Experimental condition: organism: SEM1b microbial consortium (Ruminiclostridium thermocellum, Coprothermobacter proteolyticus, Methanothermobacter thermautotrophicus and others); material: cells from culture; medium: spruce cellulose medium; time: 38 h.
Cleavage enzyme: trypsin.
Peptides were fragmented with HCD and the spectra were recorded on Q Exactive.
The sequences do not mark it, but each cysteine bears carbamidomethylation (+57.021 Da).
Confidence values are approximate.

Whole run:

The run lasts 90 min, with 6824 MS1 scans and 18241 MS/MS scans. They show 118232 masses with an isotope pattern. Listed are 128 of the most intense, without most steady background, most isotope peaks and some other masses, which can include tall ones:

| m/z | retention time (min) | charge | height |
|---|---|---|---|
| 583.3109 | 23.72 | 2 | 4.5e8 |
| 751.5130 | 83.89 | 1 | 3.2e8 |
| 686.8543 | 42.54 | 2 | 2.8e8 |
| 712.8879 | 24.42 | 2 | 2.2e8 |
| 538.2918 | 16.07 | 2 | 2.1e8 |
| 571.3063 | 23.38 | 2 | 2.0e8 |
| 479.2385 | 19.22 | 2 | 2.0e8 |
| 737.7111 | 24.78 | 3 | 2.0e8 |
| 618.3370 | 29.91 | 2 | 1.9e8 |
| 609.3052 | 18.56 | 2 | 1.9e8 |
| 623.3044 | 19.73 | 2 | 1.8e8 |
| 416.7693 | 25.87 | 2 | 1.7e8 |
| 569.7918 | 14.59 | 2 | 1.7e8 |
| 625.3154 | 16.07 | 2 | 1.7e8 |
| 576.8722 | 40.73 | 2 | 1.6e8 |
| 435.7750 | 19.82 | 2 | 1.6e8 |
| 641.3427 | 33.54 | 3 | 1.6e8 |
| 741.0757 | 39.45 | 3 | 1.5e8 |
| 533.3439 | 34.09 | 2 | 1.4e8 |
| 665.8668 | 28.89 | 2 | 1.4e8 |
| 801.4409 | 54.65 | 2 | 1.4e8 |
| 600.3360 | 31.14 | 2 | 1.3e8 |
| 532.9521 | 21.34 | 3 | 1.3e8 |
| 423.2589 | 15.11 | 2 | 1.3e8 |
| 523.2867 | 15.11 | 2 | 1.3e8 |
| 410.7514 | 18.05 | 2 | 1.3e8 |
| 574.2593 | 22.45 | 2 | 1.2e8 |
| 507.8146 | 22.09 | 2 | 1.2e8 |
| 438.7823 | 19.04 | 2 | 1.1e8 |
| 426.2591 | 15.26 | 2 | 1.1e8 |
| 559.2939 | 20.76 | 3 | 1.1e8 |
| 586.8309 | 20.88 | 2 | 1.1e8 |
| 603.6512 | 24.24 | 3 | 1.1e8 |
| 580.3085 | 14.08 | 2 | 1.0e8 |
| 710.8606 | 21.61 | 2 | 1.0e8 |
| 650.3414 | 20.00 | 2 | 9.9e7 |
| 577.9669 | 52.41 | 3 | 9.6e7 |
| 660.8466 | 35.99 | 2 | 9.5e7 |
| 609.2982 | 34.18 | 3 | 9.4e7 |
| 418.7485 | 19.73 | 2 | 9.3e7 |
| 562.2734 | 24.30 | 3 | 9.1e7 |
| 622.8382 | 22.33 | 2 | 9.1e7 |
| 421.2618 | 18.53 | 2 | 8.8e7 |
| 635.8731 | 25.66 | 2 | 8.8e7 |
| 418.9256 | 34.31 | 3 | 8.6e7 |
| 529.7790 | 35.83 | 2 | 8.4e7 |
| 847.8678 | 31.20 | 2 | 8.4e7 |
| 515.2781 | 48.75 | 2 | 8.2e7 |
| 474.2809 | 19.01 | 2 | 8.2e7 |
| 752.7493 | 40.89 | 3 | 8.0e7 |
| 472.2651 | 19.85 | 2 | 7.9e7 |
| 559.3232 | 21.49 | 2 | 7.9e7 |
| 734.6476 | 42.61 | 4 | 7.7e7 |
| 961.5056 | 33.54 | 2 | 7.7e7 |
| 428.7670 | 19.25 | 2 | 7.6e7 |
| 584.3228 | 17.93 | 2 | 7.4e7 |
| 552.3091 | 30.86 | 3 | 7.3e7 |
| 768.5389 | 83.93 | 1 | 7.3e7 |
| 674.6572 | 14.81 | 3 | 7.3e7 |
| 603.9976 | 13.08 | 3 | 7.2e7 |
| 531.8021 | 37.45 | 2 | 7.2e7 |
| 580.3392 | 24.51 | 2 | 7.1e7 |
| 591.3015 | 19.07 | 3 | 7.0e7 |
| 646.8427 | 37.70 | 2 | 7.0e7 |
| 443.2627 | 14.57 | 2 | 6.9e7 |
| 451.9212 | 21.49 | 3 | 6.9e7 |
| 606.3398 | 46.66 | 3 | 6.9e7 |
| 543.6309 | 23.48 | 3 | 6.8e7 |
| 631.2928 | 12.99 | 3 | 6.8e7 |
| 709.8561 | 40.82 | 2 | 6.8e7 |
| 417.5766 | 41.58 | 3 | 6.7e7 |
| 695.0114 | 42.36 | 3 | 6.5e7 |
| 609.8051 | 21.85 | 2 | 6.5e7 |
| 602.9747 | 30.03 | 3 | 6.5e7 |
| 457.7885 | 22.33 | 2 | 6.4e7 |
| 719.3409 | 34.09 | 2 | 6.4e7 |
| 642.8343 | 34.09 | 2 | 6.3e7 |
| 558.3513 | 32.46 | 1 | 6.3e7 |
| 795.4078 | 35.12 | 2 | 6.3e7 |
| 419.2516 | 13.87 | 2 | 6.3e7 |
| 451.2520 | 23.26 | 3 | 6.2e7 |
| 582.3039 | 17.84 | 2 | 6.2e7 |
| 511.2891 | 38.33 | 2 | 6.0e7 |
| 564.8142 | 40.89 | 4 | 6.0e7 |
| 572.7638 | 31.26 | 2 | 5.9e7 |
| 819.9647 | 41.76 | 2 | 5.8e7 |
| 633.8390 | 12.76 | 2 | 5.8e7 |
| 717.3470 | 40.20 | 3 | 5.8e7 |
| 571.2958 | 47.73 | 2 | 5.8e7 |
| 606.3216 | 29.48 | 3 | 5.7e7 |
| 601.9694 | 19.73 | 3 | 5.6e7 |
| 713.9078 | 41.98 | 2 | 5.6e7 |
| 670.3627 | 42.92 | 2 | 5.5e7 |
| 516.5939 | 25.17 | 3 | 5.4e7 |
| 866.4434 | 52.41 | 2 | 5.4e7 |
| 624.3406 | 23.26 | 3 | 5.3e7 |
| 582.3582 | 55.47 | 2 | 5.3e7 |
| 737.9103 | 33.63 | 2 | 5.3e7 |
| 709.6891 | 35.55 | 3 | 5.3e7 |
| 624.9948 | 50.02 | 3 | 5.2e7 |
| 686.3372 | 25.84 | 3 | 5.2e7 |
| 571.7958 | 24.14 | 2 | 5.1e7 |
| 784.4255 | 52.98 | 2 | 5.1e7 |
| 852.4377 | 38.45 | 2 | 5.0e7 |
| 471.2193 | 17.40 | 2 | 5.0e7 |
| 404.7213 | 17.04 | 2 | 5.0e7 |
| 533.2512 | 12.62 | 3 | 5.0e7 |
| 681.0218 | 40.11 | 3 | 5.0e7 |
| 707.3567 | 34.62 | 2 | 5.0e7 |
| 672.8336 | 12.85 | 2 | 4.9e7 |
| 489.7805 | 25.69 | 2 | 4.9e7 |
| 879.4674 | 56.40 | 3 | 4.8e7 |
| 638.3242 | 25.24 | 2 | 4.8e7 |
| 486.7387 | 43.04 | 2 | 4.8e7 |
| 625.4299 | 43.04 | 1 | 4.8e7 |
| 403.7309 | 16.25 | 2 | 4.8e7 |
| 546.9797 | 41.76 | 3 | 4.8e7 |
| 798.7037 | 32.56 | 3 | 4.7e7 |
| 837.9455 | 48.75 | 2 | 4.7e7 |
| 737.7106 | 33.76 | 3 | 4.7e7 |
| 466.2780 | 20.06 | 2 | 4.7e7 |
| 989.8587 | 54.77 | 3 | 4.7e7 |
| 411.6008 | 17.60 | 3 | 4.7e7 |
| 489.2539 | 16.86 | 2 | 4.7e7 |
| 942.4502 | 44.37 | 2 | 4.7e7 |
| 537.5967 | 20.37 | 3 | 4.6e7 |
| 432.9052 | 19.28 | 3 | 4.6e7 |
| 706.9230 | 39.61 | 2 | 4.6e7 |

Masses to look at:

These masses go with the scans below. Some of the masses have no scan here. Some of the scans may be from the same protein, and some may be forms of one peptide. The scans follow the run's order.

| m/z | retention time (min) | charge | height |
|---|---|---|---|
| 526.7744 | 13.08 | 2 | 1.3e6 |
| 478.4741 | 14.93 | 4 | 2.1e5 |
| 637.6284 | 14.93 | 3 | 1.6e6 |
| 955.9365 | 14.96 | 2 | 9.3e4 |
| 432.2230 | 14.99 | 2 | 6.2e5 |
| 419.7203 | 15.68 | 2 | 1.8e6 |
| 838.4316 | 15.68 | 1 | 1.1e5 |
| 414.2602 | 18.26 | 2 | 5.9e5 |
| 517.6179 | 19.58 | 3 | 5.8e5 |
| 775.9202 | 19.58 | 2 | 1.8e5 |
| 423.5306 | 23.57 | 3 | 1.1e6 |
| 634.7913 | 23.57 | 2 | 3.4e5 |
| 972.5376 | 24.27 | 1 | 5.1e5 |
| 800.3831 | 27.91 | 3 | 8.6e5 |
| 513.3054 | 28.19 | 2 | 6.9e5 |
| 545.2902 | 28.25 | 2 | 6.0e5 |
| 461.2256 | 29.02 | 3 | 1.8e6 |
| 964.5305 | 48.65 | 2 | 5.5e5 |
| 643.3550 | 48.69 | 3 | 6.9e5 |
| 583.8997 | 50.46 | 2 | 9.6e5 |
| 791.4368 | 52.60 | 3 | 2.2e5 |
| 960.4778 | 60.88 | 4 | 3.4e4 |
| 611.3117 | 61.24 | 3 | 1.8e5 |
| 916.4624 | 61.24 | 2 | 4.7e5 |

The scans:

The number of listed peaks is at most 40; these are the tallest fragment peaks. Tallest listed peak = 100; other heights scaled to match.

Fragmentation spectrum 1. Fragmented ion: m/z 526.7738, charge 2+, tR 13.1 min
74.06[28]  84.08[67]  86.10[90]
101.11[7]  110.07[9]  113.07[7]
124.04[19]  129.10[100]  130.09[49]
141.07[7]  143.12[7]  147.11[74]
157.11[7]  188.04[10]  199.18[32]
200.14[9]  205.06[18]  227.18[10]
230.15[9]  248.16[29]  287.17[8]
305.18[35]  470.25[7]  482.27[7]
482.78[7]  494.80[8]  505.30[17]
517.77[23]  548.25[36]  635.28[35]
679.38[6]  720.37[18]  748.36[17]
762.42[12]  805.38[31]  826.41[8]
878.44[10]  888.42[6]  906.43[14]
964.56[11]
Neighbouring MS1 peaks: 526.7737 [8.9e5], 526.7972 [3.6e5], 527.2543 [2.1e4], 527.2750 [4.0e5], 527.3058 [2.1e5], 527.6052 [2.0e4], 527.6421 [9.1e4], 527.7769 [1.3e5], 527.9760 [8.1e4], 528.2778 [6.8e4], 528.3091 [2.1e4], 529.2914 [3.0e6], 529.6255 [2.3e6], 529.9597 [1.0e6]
Interpretation: RFEDSIGTK
Confidence: 0.99
From: Phosphopentomutase (deoB, A3DD83, Acetivibrio thermocellus)
What each peak is: 147.11 (y1 +K); 248.16 (y2 +T); 305.18 (y3 +G); 505.30 (y5 +SI); 548.25 (b4); 635.28 (b5 +S); 748.36 (b6 +I); 805.38 (b7 +G); 906.43 (b8 +T); 129.10 (y1-H2O); 130.09 (y1-NH3); 230.15 (y2-H2O); 287.17 (y3-H2O); 888.42 (b8-H2O); 720.37 (a6); 878.44 (a8); 517.77 (p-H2O++); 74.06 (Imm-T); 84.08 (Imm-K-NH3); 86.10 (Imm-L/I); 101.11 (Imm-K)

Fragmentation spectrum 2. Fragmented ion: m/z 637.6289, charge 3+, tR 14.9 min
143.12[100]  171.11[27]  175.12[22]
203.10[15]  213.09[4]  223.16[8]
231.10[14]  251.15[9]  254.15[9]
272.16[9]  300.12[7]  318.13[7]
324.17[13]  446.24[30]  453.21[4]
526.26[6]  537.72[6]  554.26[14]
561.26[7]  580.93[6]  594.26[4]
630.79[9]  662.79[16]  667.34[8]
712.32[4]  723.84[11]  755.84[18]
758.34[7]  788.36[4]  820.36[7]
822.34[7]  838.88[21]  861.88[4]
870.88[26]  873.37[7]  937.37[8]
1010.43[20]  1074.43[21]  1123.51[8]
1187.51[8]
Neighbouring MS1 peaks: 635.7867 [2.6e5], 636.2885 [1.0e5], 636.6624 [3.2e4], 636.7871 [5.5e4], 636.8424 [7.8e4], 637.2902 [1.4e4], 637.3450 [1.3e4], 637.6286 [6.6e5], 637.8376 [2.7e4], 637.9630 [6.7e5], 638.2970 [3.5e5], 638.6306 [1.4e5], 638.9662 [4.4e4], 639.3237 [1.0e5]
Interpretation: GITESVHIHDNM(+15.99)DGVDR
Confidence: 0.99
From: Phosphopentomutase (deoB, A3DD83, Acetivibrio thermocellus)
What each peak is: 175.12 (y1 +R); 446.24 (y4 +GVD); 561.26 (y5 +D); 822.34 (y7 +NM(+15.99)); 937.37 (y8 +D); 1074.43 (y9 +H); 537.72 (y9++); 1187.51 (y10 +I); 594.26 (y10++); 662.79 (y11++ +H); 712.32 (y12++ +V); 755.84 (y13++ +S); 820.36 (y14++ +E); 870.88 (y15++ +T); 580.93 (y15+++); 171.11 (b2 +GI); 272.16 (b3 +T); 758.34 (y7-CH4SO); 873.37 (y8-CH4SO); 1010.43 (y9-CH4SO); 1123.51 (y10-CH4SO); 630.79 (y11-CH4SO++); 723.84 (y13-CH4SO++); 788.36 (y14-CH4SO++); 838.88 (y15-CH4SO++); 861.88 (y15-H2O++); 254.15 (b3-H2O); 143.12 (a2); 203.10 (int TE-CO); 213.09 (int TE-H2O); 223.16 (int HI-CO); 231.10 (int TE); 251.15 (int HI); 300.12 (int TES-H2O); 318.13 (int TES); 324.17 (int SVH); 453.21 (int ESVH)

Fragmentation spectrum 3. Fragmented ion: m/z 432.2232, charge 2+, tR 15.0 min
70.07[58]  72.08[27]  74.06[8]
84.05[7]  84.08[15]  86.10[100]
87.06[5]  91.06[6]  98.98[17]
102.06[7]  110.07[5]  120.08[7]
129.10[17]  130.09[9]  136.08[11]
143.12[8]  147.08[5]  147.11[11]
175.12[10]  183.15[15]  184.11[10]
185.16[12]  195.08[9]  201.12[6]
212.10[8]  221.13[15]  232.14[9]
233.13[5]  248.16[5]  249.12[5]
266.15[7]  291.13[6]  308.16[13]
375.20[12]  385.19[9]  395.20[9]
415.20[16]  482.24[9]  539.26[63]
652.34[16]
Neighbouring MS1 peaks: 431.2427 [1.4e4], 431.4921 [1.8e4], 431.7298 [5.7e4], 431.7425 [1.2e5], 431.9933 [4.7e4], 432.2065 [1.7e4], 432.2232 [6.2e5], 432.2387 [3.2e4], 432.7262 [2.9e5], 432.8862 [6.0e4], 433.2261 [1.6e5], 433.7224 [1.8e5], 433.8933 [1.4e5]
Interpretation: NPLGSYGR
Confidence: 0.99
From: Phosphopentomutase (deoB, A3DD83, Acetivibrio thermocellus)
What each peak is: 175.12 (y1 +R); 232.14 (y2 +G); 395.20 (y3 +Y); 482.24 (y4 +S); 539.26 (y5 +G); 652.34 (y6 +L); 375.20 (y7++ +P); 212.10 (b2 +NP); 195.08 (b2-NH3); 308.16 (b3-NH3); 87.06 (a1); 184.11 (a2); 70.07 (Imm-P); 86.10 (Imm-L/I); 136.08 (Imm-Y)

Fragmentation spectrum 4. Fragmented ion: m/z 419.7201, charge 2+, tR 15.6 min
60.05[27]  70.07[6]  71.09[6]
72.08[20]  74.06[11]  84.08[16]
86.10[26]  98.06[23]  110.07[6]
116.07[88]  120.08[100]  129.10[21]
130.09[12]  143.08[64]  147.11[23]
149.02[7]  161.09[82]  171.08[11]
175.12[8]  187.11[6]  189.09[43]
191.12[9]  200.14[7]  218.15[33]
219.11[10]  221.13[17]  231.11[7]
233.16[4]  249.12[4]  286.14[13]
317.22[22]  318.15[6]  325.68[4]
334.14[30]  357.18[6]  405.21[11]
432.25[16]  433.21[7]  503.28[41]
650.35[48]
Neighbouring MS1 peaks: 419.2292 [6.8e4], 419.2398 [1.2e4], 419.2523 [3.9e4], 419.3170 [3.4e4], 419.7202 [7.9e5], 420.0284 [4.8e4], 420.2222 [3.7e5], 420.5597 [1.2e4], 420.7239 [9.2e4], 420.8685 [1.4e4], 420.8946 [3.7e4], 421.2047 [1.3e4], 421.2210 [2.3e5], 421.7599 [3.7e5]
Interpretation: STFADVAK
Confidence: 0.99
From: Phosphopentomutase (deoB, A3DD83, Acetivibrio thermocellus)
What each peak is: 147.11 (y1 +K); 218.15 (y2 +A); 317.22 (y3 +V); 432.25 (y4 +D); 503.28 (y5 +A); 650.35 (y6 +F); 325.68 (y6++); 189.09 (b2 +ST); 129.10 (y1-H2O); 130.09 (y1-NH3); 200.14 (y2-H2O); 171.08 (b2-H2O); 318.15 (b3-H2O); 60.05 (a1); 161.09 (a2); 191.12 (int FA-CO); 219.11 (int FA); 221.13 (int TF-CO); 231.11 (int TF-H2O); 249.12 (int TF); 286.14 (int ADV); 334.14 (int FAD); 357.18 (int ADVA); 433.21 (int FADV); 72.08 (Imm-V); 74.06 (Imm-T); 84.08 (Imm-K-NH3); 120.08 (Imm-F)

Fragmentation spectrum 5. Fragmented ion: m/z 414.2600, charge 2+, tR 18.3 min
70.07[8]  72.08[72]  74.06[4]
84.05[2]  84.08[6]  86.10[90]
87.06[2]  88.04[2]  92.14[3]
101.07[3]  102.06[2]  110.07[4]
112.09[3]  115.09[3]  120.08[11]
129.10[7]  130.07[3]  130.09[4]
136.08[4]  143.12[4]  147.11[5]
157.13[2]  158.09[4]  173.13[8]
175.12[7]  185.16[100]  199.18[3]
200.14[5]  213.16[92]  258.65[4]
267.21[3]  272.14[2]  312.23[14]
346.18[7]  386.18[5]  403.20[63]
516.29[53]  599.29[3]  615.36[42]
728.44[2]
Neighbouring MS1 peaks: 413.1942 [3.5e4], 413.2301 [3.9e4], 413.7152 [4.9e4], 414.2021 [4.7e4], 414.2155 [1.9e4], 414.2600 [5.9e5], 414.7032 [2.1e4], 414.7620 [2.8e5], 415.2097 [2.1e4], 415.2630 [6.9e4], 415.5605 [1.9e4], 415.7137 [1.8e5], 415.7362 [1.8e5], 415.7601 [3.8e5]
Interpretation: IVVIGGNR
Confidence: 0.98
From: UDP-N-acetylglucosamine 1-carboxyvinyltransferase (murA, A0A1H2SRV0, Tepidimicrobium xylanilyticum)
What each peak is: 175.12 (y1 +R); 346.18 (y3 +GN); 403.20 (y4 +G); 516.29 (y5 +I); 258.65 (y5++); 615.36 (y6 +V); 213.16 (b2 +IV); 312.23 (b3 +V); 158.09 (y1-NH3); 272.14 (y2-NH3); 386.18 (y4-NH3); 185.16 (a2); 72.08 (Imm-V); 86.10 (Imm-L/I); 87.06 (Imm-N); 112.09 (Imm-R-NH3)

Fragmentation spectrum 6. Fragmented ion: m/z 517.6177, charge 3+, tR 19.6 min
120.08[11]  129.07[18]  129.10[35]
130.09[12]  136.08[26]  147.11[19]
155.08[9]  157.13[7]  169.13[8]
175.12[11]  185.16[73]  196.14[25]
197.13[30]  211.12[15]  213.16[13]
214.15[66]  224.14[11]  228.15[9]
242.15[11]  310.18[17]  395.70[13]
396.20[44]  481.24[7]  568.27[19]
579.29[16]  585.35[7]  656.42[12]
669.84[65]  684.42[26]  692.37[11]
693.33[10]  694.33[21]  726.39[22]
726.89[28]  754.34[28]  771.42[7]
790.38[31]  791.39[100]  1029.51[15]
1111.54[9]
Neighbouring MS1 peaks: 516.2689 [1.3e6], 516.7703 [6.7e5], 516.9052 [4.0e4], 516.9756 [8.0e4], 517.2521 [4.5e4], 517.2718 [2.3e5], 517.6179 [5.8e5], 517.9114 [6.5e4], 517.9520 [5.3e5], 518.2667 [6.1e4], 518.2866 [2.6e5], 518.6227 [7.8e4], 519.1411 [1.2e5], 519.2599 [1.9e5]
Interpretation: VIARPFIGESGNYK
Confidence: 0.99
From: Phosphopentomutase (deoB, A3DD83, Acetivibrio thermocellus)
What each peak is: 147.11 (y1 +K); 310.18 (y2 +Y); 481.24 (y4 +GN); 568.27 (y5 +S); 754.34 (y7 +GE); 1111.54 (y10 +PFI); 669.84 (y12++ +AR); 726.39 (y13++ +I); 213.16 (b2 +VI); 684.42 (b6); 129.10 (y1-H2O); 130.09 (y1-NH3); 185.16 (a2); 656.42 (a6); 120.08 (Imm-F); 136.08 (Imm-Y); 726.89 (y13++ M+1)

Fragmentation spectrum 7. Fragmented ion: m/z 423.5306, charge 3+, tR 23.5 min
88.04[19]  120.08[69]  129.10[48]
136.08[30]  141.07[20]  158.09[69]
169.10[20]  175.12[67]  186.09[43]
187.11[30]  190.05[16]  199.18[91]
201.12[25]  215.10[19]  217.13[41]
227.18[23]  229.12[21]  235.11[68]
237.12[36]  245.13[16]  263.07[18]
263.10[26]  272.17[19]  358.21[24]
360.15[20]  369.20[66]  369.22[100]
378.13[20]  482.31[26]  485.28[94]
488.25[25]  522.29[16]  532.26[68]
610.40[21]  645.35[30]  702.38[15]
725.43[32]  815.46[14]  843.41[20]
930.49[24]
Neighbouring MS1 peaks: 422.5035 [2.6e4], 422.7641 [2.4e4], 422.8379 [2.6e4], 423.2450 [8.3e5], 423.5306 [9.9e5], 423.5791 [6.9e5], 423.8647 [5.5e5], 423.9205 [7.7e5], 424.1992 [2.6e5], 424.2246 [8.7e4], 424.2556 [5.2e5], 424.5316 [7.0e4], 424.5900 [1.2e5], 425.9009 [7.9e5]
Interpretation: VDFDM(+15.99)LYGHR
Confidence: 0.99
From: Phosphopentomutase (deoB, A3DD83, Acetivibrio thermocellus)
What each peak is: 175.12 (y1 +R); 369.20 (y3 +GH); 532.26 (y4 +Y); 645.35 (y5 +L); 215.10 (b2 +VD); 158.09 (y1-NH3); 843.41 (y7-CH4SO); 187.11 (a2); 378.13 (int DFD); 88.04 (Imm-D); 120.08 (Imm-F); 136.08 (Imm-Y)

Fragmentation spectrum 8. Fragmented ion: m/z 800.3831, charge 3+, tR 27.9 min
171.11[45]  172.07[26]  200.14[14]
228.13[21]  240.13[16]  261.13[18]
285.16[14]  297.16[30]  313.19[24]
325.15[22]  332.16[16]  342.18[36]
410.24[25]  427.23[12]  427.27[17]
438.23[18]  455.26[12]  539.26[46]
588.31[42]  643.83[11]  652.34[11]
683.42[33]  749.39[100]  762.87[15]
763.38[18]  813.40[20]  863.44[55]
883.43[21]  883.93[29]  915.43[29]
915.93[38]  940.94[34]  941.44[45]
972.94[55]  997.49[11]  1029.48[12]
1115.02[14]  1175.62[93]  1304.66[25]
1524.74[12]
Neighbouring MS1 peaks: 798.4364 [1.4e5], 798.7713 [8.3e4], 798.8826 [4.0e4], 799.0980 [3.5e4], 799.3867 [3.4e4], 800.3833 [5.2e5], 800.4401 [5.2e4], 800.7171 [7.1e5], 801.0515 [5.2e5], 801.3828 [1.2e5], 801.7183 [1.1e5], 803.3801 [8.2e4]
Interpretation: GLGNIDGM(+15.99)TGYEPSKNPLGSYGR
Confidence: 0.99
From: Phosphopentomutase (deoB, A3DD83, Acetivibrio thermocellus)
What each peak is: 539.26 (y5); 652.34 (y6 +L); 749.39 (y7 +P); 863.44 (y8 +N); 1175.62 (y11 +PSK); 588.31 (y11++); 1304.66 (y12 +E); 1524.74 (y14 +GY); 762.87 (y14++); 813.40 (y15++ +T); 915.43 (y17++ +GM(+15.99)); 972.94 (y18++ +D); 1029.48 (y19++ +I); 1115.02 (y21++ +GN); 171.11 (b2 +GL); 228.13 (b3 +G); 342.18 (b4 +N); 455.26 (b5 +I); 261.13 (y5-H2O++); 643.83 (y12-H2O++); 883.43 (y17-CH4SO++); 940.94 (y18-CH4SO++); 997.49 (y19-CH4SO++); 325.15 (b4-NH3); 438.23 (b5-NH3); 200.14 (a3); 427.27 (a5); 172.07 (int GN); 285.16 (int LGN); 313.19 (int PSK); 427.23 (int PSKN); 763.38 (y14++ M+1); 883.93 (y17-CH4SO++ M+1); 915.93 (y17++ M+1); 941.44 (y18-CH4SO++ M+1)

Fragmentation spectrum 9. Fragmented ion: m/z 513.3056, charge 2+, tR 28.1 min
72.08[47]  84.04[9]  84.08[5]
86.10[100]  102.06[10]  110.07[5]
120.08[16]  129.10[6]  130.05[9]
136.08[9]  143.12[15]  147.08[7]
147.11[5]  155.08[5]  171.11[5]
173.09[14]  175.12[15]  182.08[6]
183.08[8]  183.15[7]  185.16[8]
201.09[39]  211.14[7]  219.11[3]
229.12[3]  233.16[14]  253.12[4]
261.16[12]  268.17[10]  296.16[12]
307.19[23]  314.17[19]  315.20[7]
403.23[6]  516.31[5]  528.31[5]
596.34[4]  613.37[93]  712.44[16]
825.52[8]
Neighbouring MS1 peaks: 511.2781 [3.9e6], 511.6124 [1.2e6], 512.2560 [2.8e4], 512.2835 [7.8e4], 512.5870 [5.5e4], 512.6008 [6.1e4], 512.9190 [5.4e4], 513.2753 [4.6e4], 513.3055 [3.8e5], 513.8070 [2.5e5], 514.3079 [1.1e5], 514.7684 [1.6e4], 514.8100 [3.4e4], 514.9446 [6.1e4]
Interpretation: EAIVPLVER
Confidence: 0.99
From: Phosphoglucosamine mutase (glmM, B5Y9E8, Coprothermobacter proteolyticus)
What each peak is: 175.12 (y1 +R); 403.23 (y3 +VE); 516.31 (y4 +L); 613.37 (y5 +P); 307.19 (y5++); 712.44 (y6 +V); 825.52 (y7 +I); 201.09 (b2 +EA); 314.17 (b3 +I); 596.34 (y5-NH3); 183.08 (b2-H2O); 296.16 (b3-H2O); 102.06 (a1); 173.09 (a2); 183.15 (int PL-CO); 211.14 (int PL); 229.12 (int VE); 72.08 (Imm-V); 84.04 (Imm-E-H2O); 86.10 (Imm-L/I)

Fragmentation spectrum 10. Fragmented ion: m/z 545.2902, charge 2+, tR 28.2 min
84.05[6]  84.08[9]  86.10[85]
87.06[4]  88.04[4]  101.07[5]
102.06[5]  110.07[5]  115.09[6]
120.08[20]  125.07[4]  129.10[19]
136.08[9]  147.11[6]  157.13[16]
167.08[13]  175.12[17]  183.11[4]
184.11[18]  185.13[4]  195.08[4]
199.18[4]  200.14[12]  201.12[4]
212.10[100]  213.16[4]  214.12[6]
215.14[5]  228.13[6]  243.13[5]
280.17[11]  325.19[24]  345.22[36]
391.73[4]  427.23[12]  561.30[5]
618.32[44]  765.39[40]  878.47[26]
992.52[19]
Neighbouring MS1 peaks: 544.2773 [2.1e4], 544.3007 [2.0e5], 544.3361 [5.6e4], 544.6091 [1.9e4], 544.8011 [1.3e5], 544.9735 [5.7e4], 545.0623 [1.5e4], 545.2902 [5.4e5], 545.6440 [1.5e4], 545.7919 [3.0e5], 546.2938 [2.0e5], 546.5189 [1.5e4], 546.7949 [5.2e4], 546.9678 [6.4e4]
Interpretation: PNLFGTDGIR
Confidence: 0.99
From: Phosphoglucosamine mutase (glmM, B5Y9E8, Coprothermobacter proteolyticus)
What each peak is: 175.12 (y1 +R); 345.22 (y3 +GI); 561.30 (y5 +TD); 618.32 (y6 +G); 765.39 (y7 +F); 878.47 (y8 +L); 992.52 (y9 +N); 212.10 (b2 +PN); 325.19 (b3 +L); 195.08 (b2-NH3); 184.11 (a2); 200.14 (int NL-CO); 228.13 (int NL); 86.10 (Imm-L/I); 87.06 (Imm-N); 88.04 (Imm-D); 120.08 (Imm-F)

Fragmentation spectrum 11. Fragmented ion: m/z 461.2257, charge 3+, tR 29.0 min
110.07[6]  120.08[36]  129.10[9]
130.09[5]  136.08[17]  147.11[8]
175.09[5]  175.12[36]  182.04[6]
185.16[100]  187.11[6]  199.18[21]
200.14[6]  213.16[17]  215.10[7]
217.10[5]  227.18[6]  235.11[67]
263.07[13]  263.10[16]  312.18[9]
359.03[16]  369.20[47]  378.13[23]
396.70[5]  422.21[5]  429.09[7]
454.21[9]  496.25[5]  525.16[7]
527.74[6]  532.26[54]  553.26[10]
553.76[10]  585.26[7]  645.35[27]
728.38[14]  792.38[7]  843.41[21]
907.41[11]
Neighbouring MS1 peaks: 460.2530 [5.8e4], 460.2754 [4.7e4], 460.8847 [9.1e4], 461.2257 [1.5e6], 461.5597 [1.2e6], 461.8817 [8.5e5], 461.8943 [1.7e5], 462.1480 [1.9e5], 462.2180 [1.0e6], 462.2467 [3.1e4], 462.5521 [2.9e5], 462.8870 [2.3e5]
Relative to scan 7, this peptide measures about 113.09 Da heavier. The peaks in common include scan 7's y1, y3, y4 and y5.
Interpretation: LVDFDM(+15.99)LYGHR
Confidence: 0.99
From: Phosphopentomutase (deoB, A3DD83, Acetivibrio thermocellus)
What each peak is: 175.12 (y1 +R); 312.18 (y2 +H); 369.20 (y3 +G); 532.26 (y4 +Y); 645.35 (y5 +L); 792.38 (y6 +M(+15.99)); 396.70 (y6++); 907.41 (y7 +D); 454.21 (y7++); 527.74 (y8++ +F); 585.26 (y9++ +D); 213.16 (b2 +LV); 728.38 (y6-CH4SO); 843.41 (y7-CH4SO); 422.21 (y7-CH4SO++); 553.26 (y9-CH4SO++); 185.16 (a2); 187.11 (int VD-CO); 215.10 (int VD); 235.11 (int DF-CO); 263.07 (int DM(+15.99)); 263.10 (int DF); 378.13 (int DFD); 525.16 (int DFDM(+15.99)); 110.07 (Imm-H); 120.08 (Imm-F); 136.08 (Imm-Y); 553.76 (y9-CH4SO++ M+1)

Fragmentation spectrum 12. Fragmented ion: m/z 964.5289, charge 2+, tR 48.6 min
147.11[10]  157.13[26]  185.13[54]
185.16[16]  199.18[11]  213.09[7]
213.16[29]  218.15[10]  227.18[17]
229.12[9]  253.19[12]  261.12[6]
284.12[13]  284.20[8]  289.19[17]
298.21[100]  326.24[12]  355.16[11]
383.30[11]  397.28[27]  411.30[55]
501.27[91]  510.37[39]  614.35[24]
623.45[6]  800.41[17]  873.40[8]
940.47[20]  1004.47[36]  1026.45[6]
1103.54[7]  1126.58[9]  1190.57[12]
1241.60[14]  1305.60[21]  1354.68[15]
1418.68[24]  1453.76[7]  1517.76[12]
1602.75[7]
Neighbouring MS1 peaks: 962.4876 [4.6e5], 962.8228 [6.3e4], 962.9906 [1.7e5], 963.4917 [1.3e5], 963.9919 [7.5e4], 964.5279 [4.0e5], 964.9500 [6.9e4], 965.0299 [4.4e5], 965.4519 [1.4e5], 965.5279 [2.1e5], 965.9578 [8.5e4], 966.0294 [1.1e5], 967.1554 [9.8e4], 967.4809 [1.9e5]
Interpretation: AIIIVLDSVGM(+15.99)GELPDAAK
Confidence: 0.99
From: Phosphopentomutase (deoB, A3DD83, Acetivibrio thermocellus)
What each peak is: 147.11 (y1 +K); 218.15 (y2 +A); 289.19 (y3 +A); 501.27 (y5 +PD); 614.35 (y6 +L); 800.41 (y8 +GE); 1004.47 (y10 +GM(+15.99)); 1103.54 (y11 +V); 1190.57 (y12 +S); 1305.60 (y13 +D); 1418.68 (y14 +L); 1517.76 (y15 +V); 185.13 (b2 +AI); 298.21 (b3 +I); 411.30 (b4 +I); 510.37 (b5 +V); 623.45 (b6 +L); 940.47 (y10-CH4SO); 1126.58 (y12-CH4SO); 1241.60 (y13-CH4SO); 1354.68 (y14-CH4SO); 1453.76 (y15-CH4SO); 157.13 (a2); 383.30 (a4); 185.16 (int IV-CO); 199.18 (int II-CO); 213.09 (int PD); 213.16 (int IV); 227.18 (int II); 229.12 (int LD); 284.12 (int PDA); 326.24 (int IIV); 355.16 (int PDAA)

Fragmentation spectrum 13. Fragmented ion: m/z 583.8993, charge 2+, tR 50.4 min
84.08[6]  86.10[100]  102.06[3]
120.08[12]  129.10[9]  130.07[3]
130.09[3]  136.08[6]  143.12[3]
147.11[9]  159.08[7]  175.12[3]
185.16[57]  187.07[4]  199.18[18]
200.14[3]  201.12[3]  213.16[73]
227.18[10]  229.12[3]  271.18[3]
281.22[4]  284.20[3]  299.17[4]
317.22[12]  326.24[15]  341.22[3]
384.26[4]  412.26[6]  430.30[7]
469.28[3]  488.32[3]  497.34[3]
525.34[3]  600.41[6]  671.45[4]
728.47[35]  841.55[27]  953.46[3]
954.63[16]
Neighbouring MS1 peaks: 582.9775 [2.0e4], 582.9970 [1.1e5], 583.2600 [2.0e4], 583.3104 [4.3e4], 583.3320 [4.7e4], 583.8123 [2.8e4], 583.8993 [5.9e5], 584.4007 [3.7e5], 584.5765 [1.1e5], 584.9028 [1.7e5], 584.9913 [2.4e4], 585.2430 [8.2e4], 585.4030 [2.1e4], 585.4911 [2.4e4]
Interpretation: VLIIGAGLIGLK
Confidence: 0.99
From: FAD-dependent pyridine nucleotide-disulfide oxidoreductase (Cthe_0200, A3DBW2, Acetivibrio thermocellus)
What each peak is: 147.11 (y1 +K); 317.22 (y3 +GL); 430.30 (y4 +I); 600.41 (y6 +GL); 671.45 (y7 +A); 728.47 (y8 +G); 841.55 (y9 +I); 954.63 (y10 +I); 213.16 (b2 +VL); 326.24 (b3 +I); 129.10 (y1-H2O); 130.09 (y1-NH3); 185.16 (a2); 199.18 (int LI-CO); 227.18 (int LI); 284.20 (int IIG); 299.17 (int IGAG); 341.22 (int GLIG); 84.08 (Imm-K-NH3); 86.10 (Imm-L/I)

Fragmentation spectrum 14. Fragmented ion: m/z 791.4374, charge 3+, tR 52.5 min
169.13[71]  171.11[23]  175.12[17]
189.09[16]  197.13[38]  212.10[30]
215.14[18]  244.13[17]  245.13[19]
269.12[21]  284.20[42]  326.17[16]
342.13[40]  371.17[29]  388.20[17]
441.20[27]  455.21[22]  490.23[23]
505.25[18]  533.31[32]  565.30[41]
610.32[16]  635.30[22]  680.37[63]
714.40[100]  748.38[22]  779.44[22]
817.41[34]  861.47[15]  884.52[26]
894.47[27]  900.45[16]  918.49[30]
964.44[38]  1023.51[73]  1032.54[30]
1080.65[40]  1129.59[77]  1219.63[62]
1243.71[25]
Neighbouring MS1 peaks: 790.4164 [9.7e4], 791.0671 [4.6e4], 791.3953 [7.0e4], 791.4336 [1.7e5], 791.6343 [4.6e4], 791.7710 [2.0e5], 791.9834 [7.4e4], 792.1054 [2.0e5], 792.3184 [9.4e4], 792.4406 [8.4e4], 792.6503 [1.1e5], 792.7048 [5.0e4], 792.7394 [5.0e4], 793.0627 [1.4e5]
Interpretation: GLILDKPFPVYPNGFPEDIIK
Confidence: 0.90
From: Phosphopentomutase (deoB, A3DD83, Acetivibrio thermocellus)
What each peak is: 714.40 (y6); 861.47 (y7 +F); 918.49 (y8 +G); 1032.54 (y9 +N); 1129.59 (y10 +P); 565.30 (y10++); 171.11 (b2 +GL); 284.20 (b3 +I); 884.52 (b8); 1080.65 (b10 +PV); 1243.71 (b11 +Y); 269.12 (int PNG); 342.13 (int PED); 455.21 (int PEDI)

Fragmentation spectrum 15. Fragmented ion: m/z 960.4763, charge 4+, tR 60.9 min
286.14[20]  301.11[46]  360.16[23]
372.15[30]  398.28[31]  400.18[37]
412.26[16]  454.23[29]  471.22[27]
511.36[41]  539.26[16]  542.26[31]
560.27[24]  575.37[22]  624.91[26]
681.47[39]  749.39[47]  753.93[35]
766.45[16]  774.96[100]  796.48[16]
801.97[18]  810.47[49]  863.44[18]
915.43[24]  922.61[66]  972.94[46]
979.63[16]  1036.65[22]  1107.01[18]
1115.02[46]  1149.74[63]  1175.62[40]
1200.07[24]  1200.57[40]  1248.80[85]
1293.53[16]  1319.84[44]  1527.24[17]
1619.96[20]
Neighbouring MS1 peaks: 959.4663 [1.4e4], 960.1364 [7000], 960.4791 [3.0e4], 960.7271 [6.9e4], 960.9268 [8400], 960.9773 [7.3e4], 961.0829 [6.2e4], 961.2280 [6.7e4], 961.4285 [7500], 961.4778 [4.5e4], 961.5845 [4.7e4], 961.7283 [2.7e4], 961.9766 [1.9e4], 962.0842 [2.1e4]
Relative to scan 8, the neutral mass is about 1439.75 Da heavier. Shared peaks include scan 8's y5, y7, y8, y11, y17++, y18++ and y21++.
Interpretation: NLPDFSLPNLESLGLGNIDGM(+15.99)TGYEPSKNPLGSYGR
Confidence: 0.60
From: Phosphopentomutase (deoB, A3DD83, Acetivibrio thermocellus), if the peptide is right
What each peak is: 539.26 (y5); 749.39 (y7 +PL); 863.44 (y8 +N); 1175.62 (y11 +PSK); 915.43 (y17++); 972.94 (y18++ +D); 1115.02 (y21++ +GNI); 1200.07 (y23++ +GL); 1200.57 (y23++ M+1)

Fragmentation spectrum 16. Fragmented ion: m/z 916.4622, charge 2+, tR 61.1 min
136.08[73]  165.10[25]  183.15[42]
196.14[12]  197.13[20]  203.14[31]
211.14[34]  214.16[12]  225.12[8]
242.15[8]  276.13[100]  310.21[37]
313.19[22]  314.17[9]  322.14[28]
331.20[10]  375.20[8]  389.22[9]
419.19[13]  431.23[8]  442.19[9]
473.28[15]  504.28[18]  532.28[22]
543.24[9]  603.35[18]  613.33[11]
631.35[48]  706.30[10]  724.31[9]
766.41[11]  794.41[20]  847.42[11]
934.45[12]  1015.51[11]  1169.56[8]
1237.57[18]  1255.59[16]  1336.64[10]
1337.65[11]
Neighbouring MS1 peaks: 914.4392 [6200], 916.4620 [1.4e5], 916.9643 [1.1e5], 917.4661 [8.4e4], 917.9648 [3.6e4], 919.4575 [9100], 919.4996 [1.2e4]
Interpretation: TGYPIVYTSADSVFQIA
Confidence: 0.99
From: Phosphopentomutase (deoB, A3DD83, Acetivibrio thermocellus)
What each peak is: 203.14 (y2 +IA); 331.20 (y3 +Q); 322.14 (b3 +TGY); 419.19 (b4 +P); 532.28 (b5 +I); 631.35 (b6 +V); 794.41 (b7 +Y); 1255.59 (b12); 313.19 (y3-H2O); 314.17 (y3-NH3); 613.33 (b6-H2O); 1237.57 (b12-H2O); 1336.64 (b13-H2O); 504.28 (a5); 603.35 (a6); 766.41 (a7); 310.21 (int PIV); 375.20 (int VFQ); 389.22 (int FQI); 431.23 (int GYPI); 473.28 (int YPIV); 136.08 (Imm-Y); 1337.65 (b13-H2O M+1)

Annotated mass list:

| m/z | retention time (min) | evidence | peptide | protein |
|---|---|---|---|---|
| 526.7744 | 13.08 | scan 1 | RFEDSIGTK | deoB |
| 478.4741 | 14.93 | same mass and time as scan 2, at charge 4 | GITESVHIHDNM(+15.99)DGVDR | deoB |
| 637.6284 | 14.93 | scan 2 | GITESVHIHDNM(+15.99)DGVDR | deoB |
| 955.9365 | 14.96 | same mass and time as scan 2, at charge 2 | GITESVHIHDNM(+15.99)DGVDR | deoB |
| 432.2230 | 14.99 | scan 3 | NPLGSYGR | deoB |
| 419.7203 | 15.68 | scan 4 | STFADVAK | deoB |
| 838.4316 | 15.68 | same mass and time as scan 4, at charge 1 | STFADVAK | deoB |
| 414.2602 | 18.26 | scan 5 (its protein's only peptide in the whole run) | IVVIGGNR | murA (rests on one peptide) |
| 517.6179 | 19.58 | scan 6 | VIARPFIGESGNYK | deoB |
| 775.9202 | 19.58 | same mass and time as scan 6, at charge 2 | VIARPFIGESGNYK | deoB |
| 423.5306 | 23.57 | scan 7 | VDFDM(+15.99)LYGHR | deoB |
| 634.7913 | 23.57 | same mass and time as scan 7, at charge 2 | VDFDM(+15.99)LYGHR | deoB |
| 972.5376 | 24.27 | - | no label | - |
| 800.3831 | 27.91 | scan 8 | GLGNIDGM(+15.99)TGYEPSKNPLGSYGR | deoB |
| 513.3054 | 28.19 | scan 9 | EAIVPLVER | glmM |
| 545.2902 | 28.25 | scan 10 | PNLFGTDGIR | glmM |
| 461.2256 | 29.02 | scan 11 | LVDFDM(+15.99)LYGHR | deoB |
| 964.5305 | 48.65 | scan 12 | AIIIVLDSVGM(+15.99)GELPDAAK | deoB |
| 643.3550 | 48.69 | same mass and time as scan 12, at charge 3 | AIIIVLDSVGM(+15.99)GELPDAAK | deoB |
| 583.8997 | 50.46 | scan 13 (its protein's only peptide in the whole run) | VLIIGAGLIGLK | FAD-dependent pyridine nucleotide-disulfide oxidoreductase (A3DBW2) (rests on one peptide) |
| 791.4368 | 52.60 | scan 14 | GLILDKPFPVYPNGFPEDIIK | deoB |
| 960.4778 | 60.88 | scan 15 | NLPDFSLPNLESLGLGNIDGM(+15.99)TGYEPSKNPLGSYGR (uncertain) | deoB, if the peptide is right |
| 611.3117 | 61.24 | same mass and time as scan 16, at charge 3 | TGYPIVYTSADSVFQIA | deoB |
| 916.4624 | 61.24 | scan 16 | TGYPIVYTSADSVFQIA | deoB |

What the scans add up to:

- Scans 1, 2, 3, 4, 6, 7, 8, 11, 12, 14 and 16: 11 peptides of Phosphopentomutase (deoB, A3DD83, Acetivibrio thermocellus). These scans cover residues 4-22, 50-72, 91-120, 143-159, 190-203, 245-261, 278-288 and 359-366 of its 388 residues. Scan 15 may belong here too.
- Scans 9 and 10: 2 peptides of Phosphoglucosamine mutase (glmM, B5Y9E8, Coprothermobacter proteolyticus). These scans cover residues 2-11 and 436-444 of its 448 residues.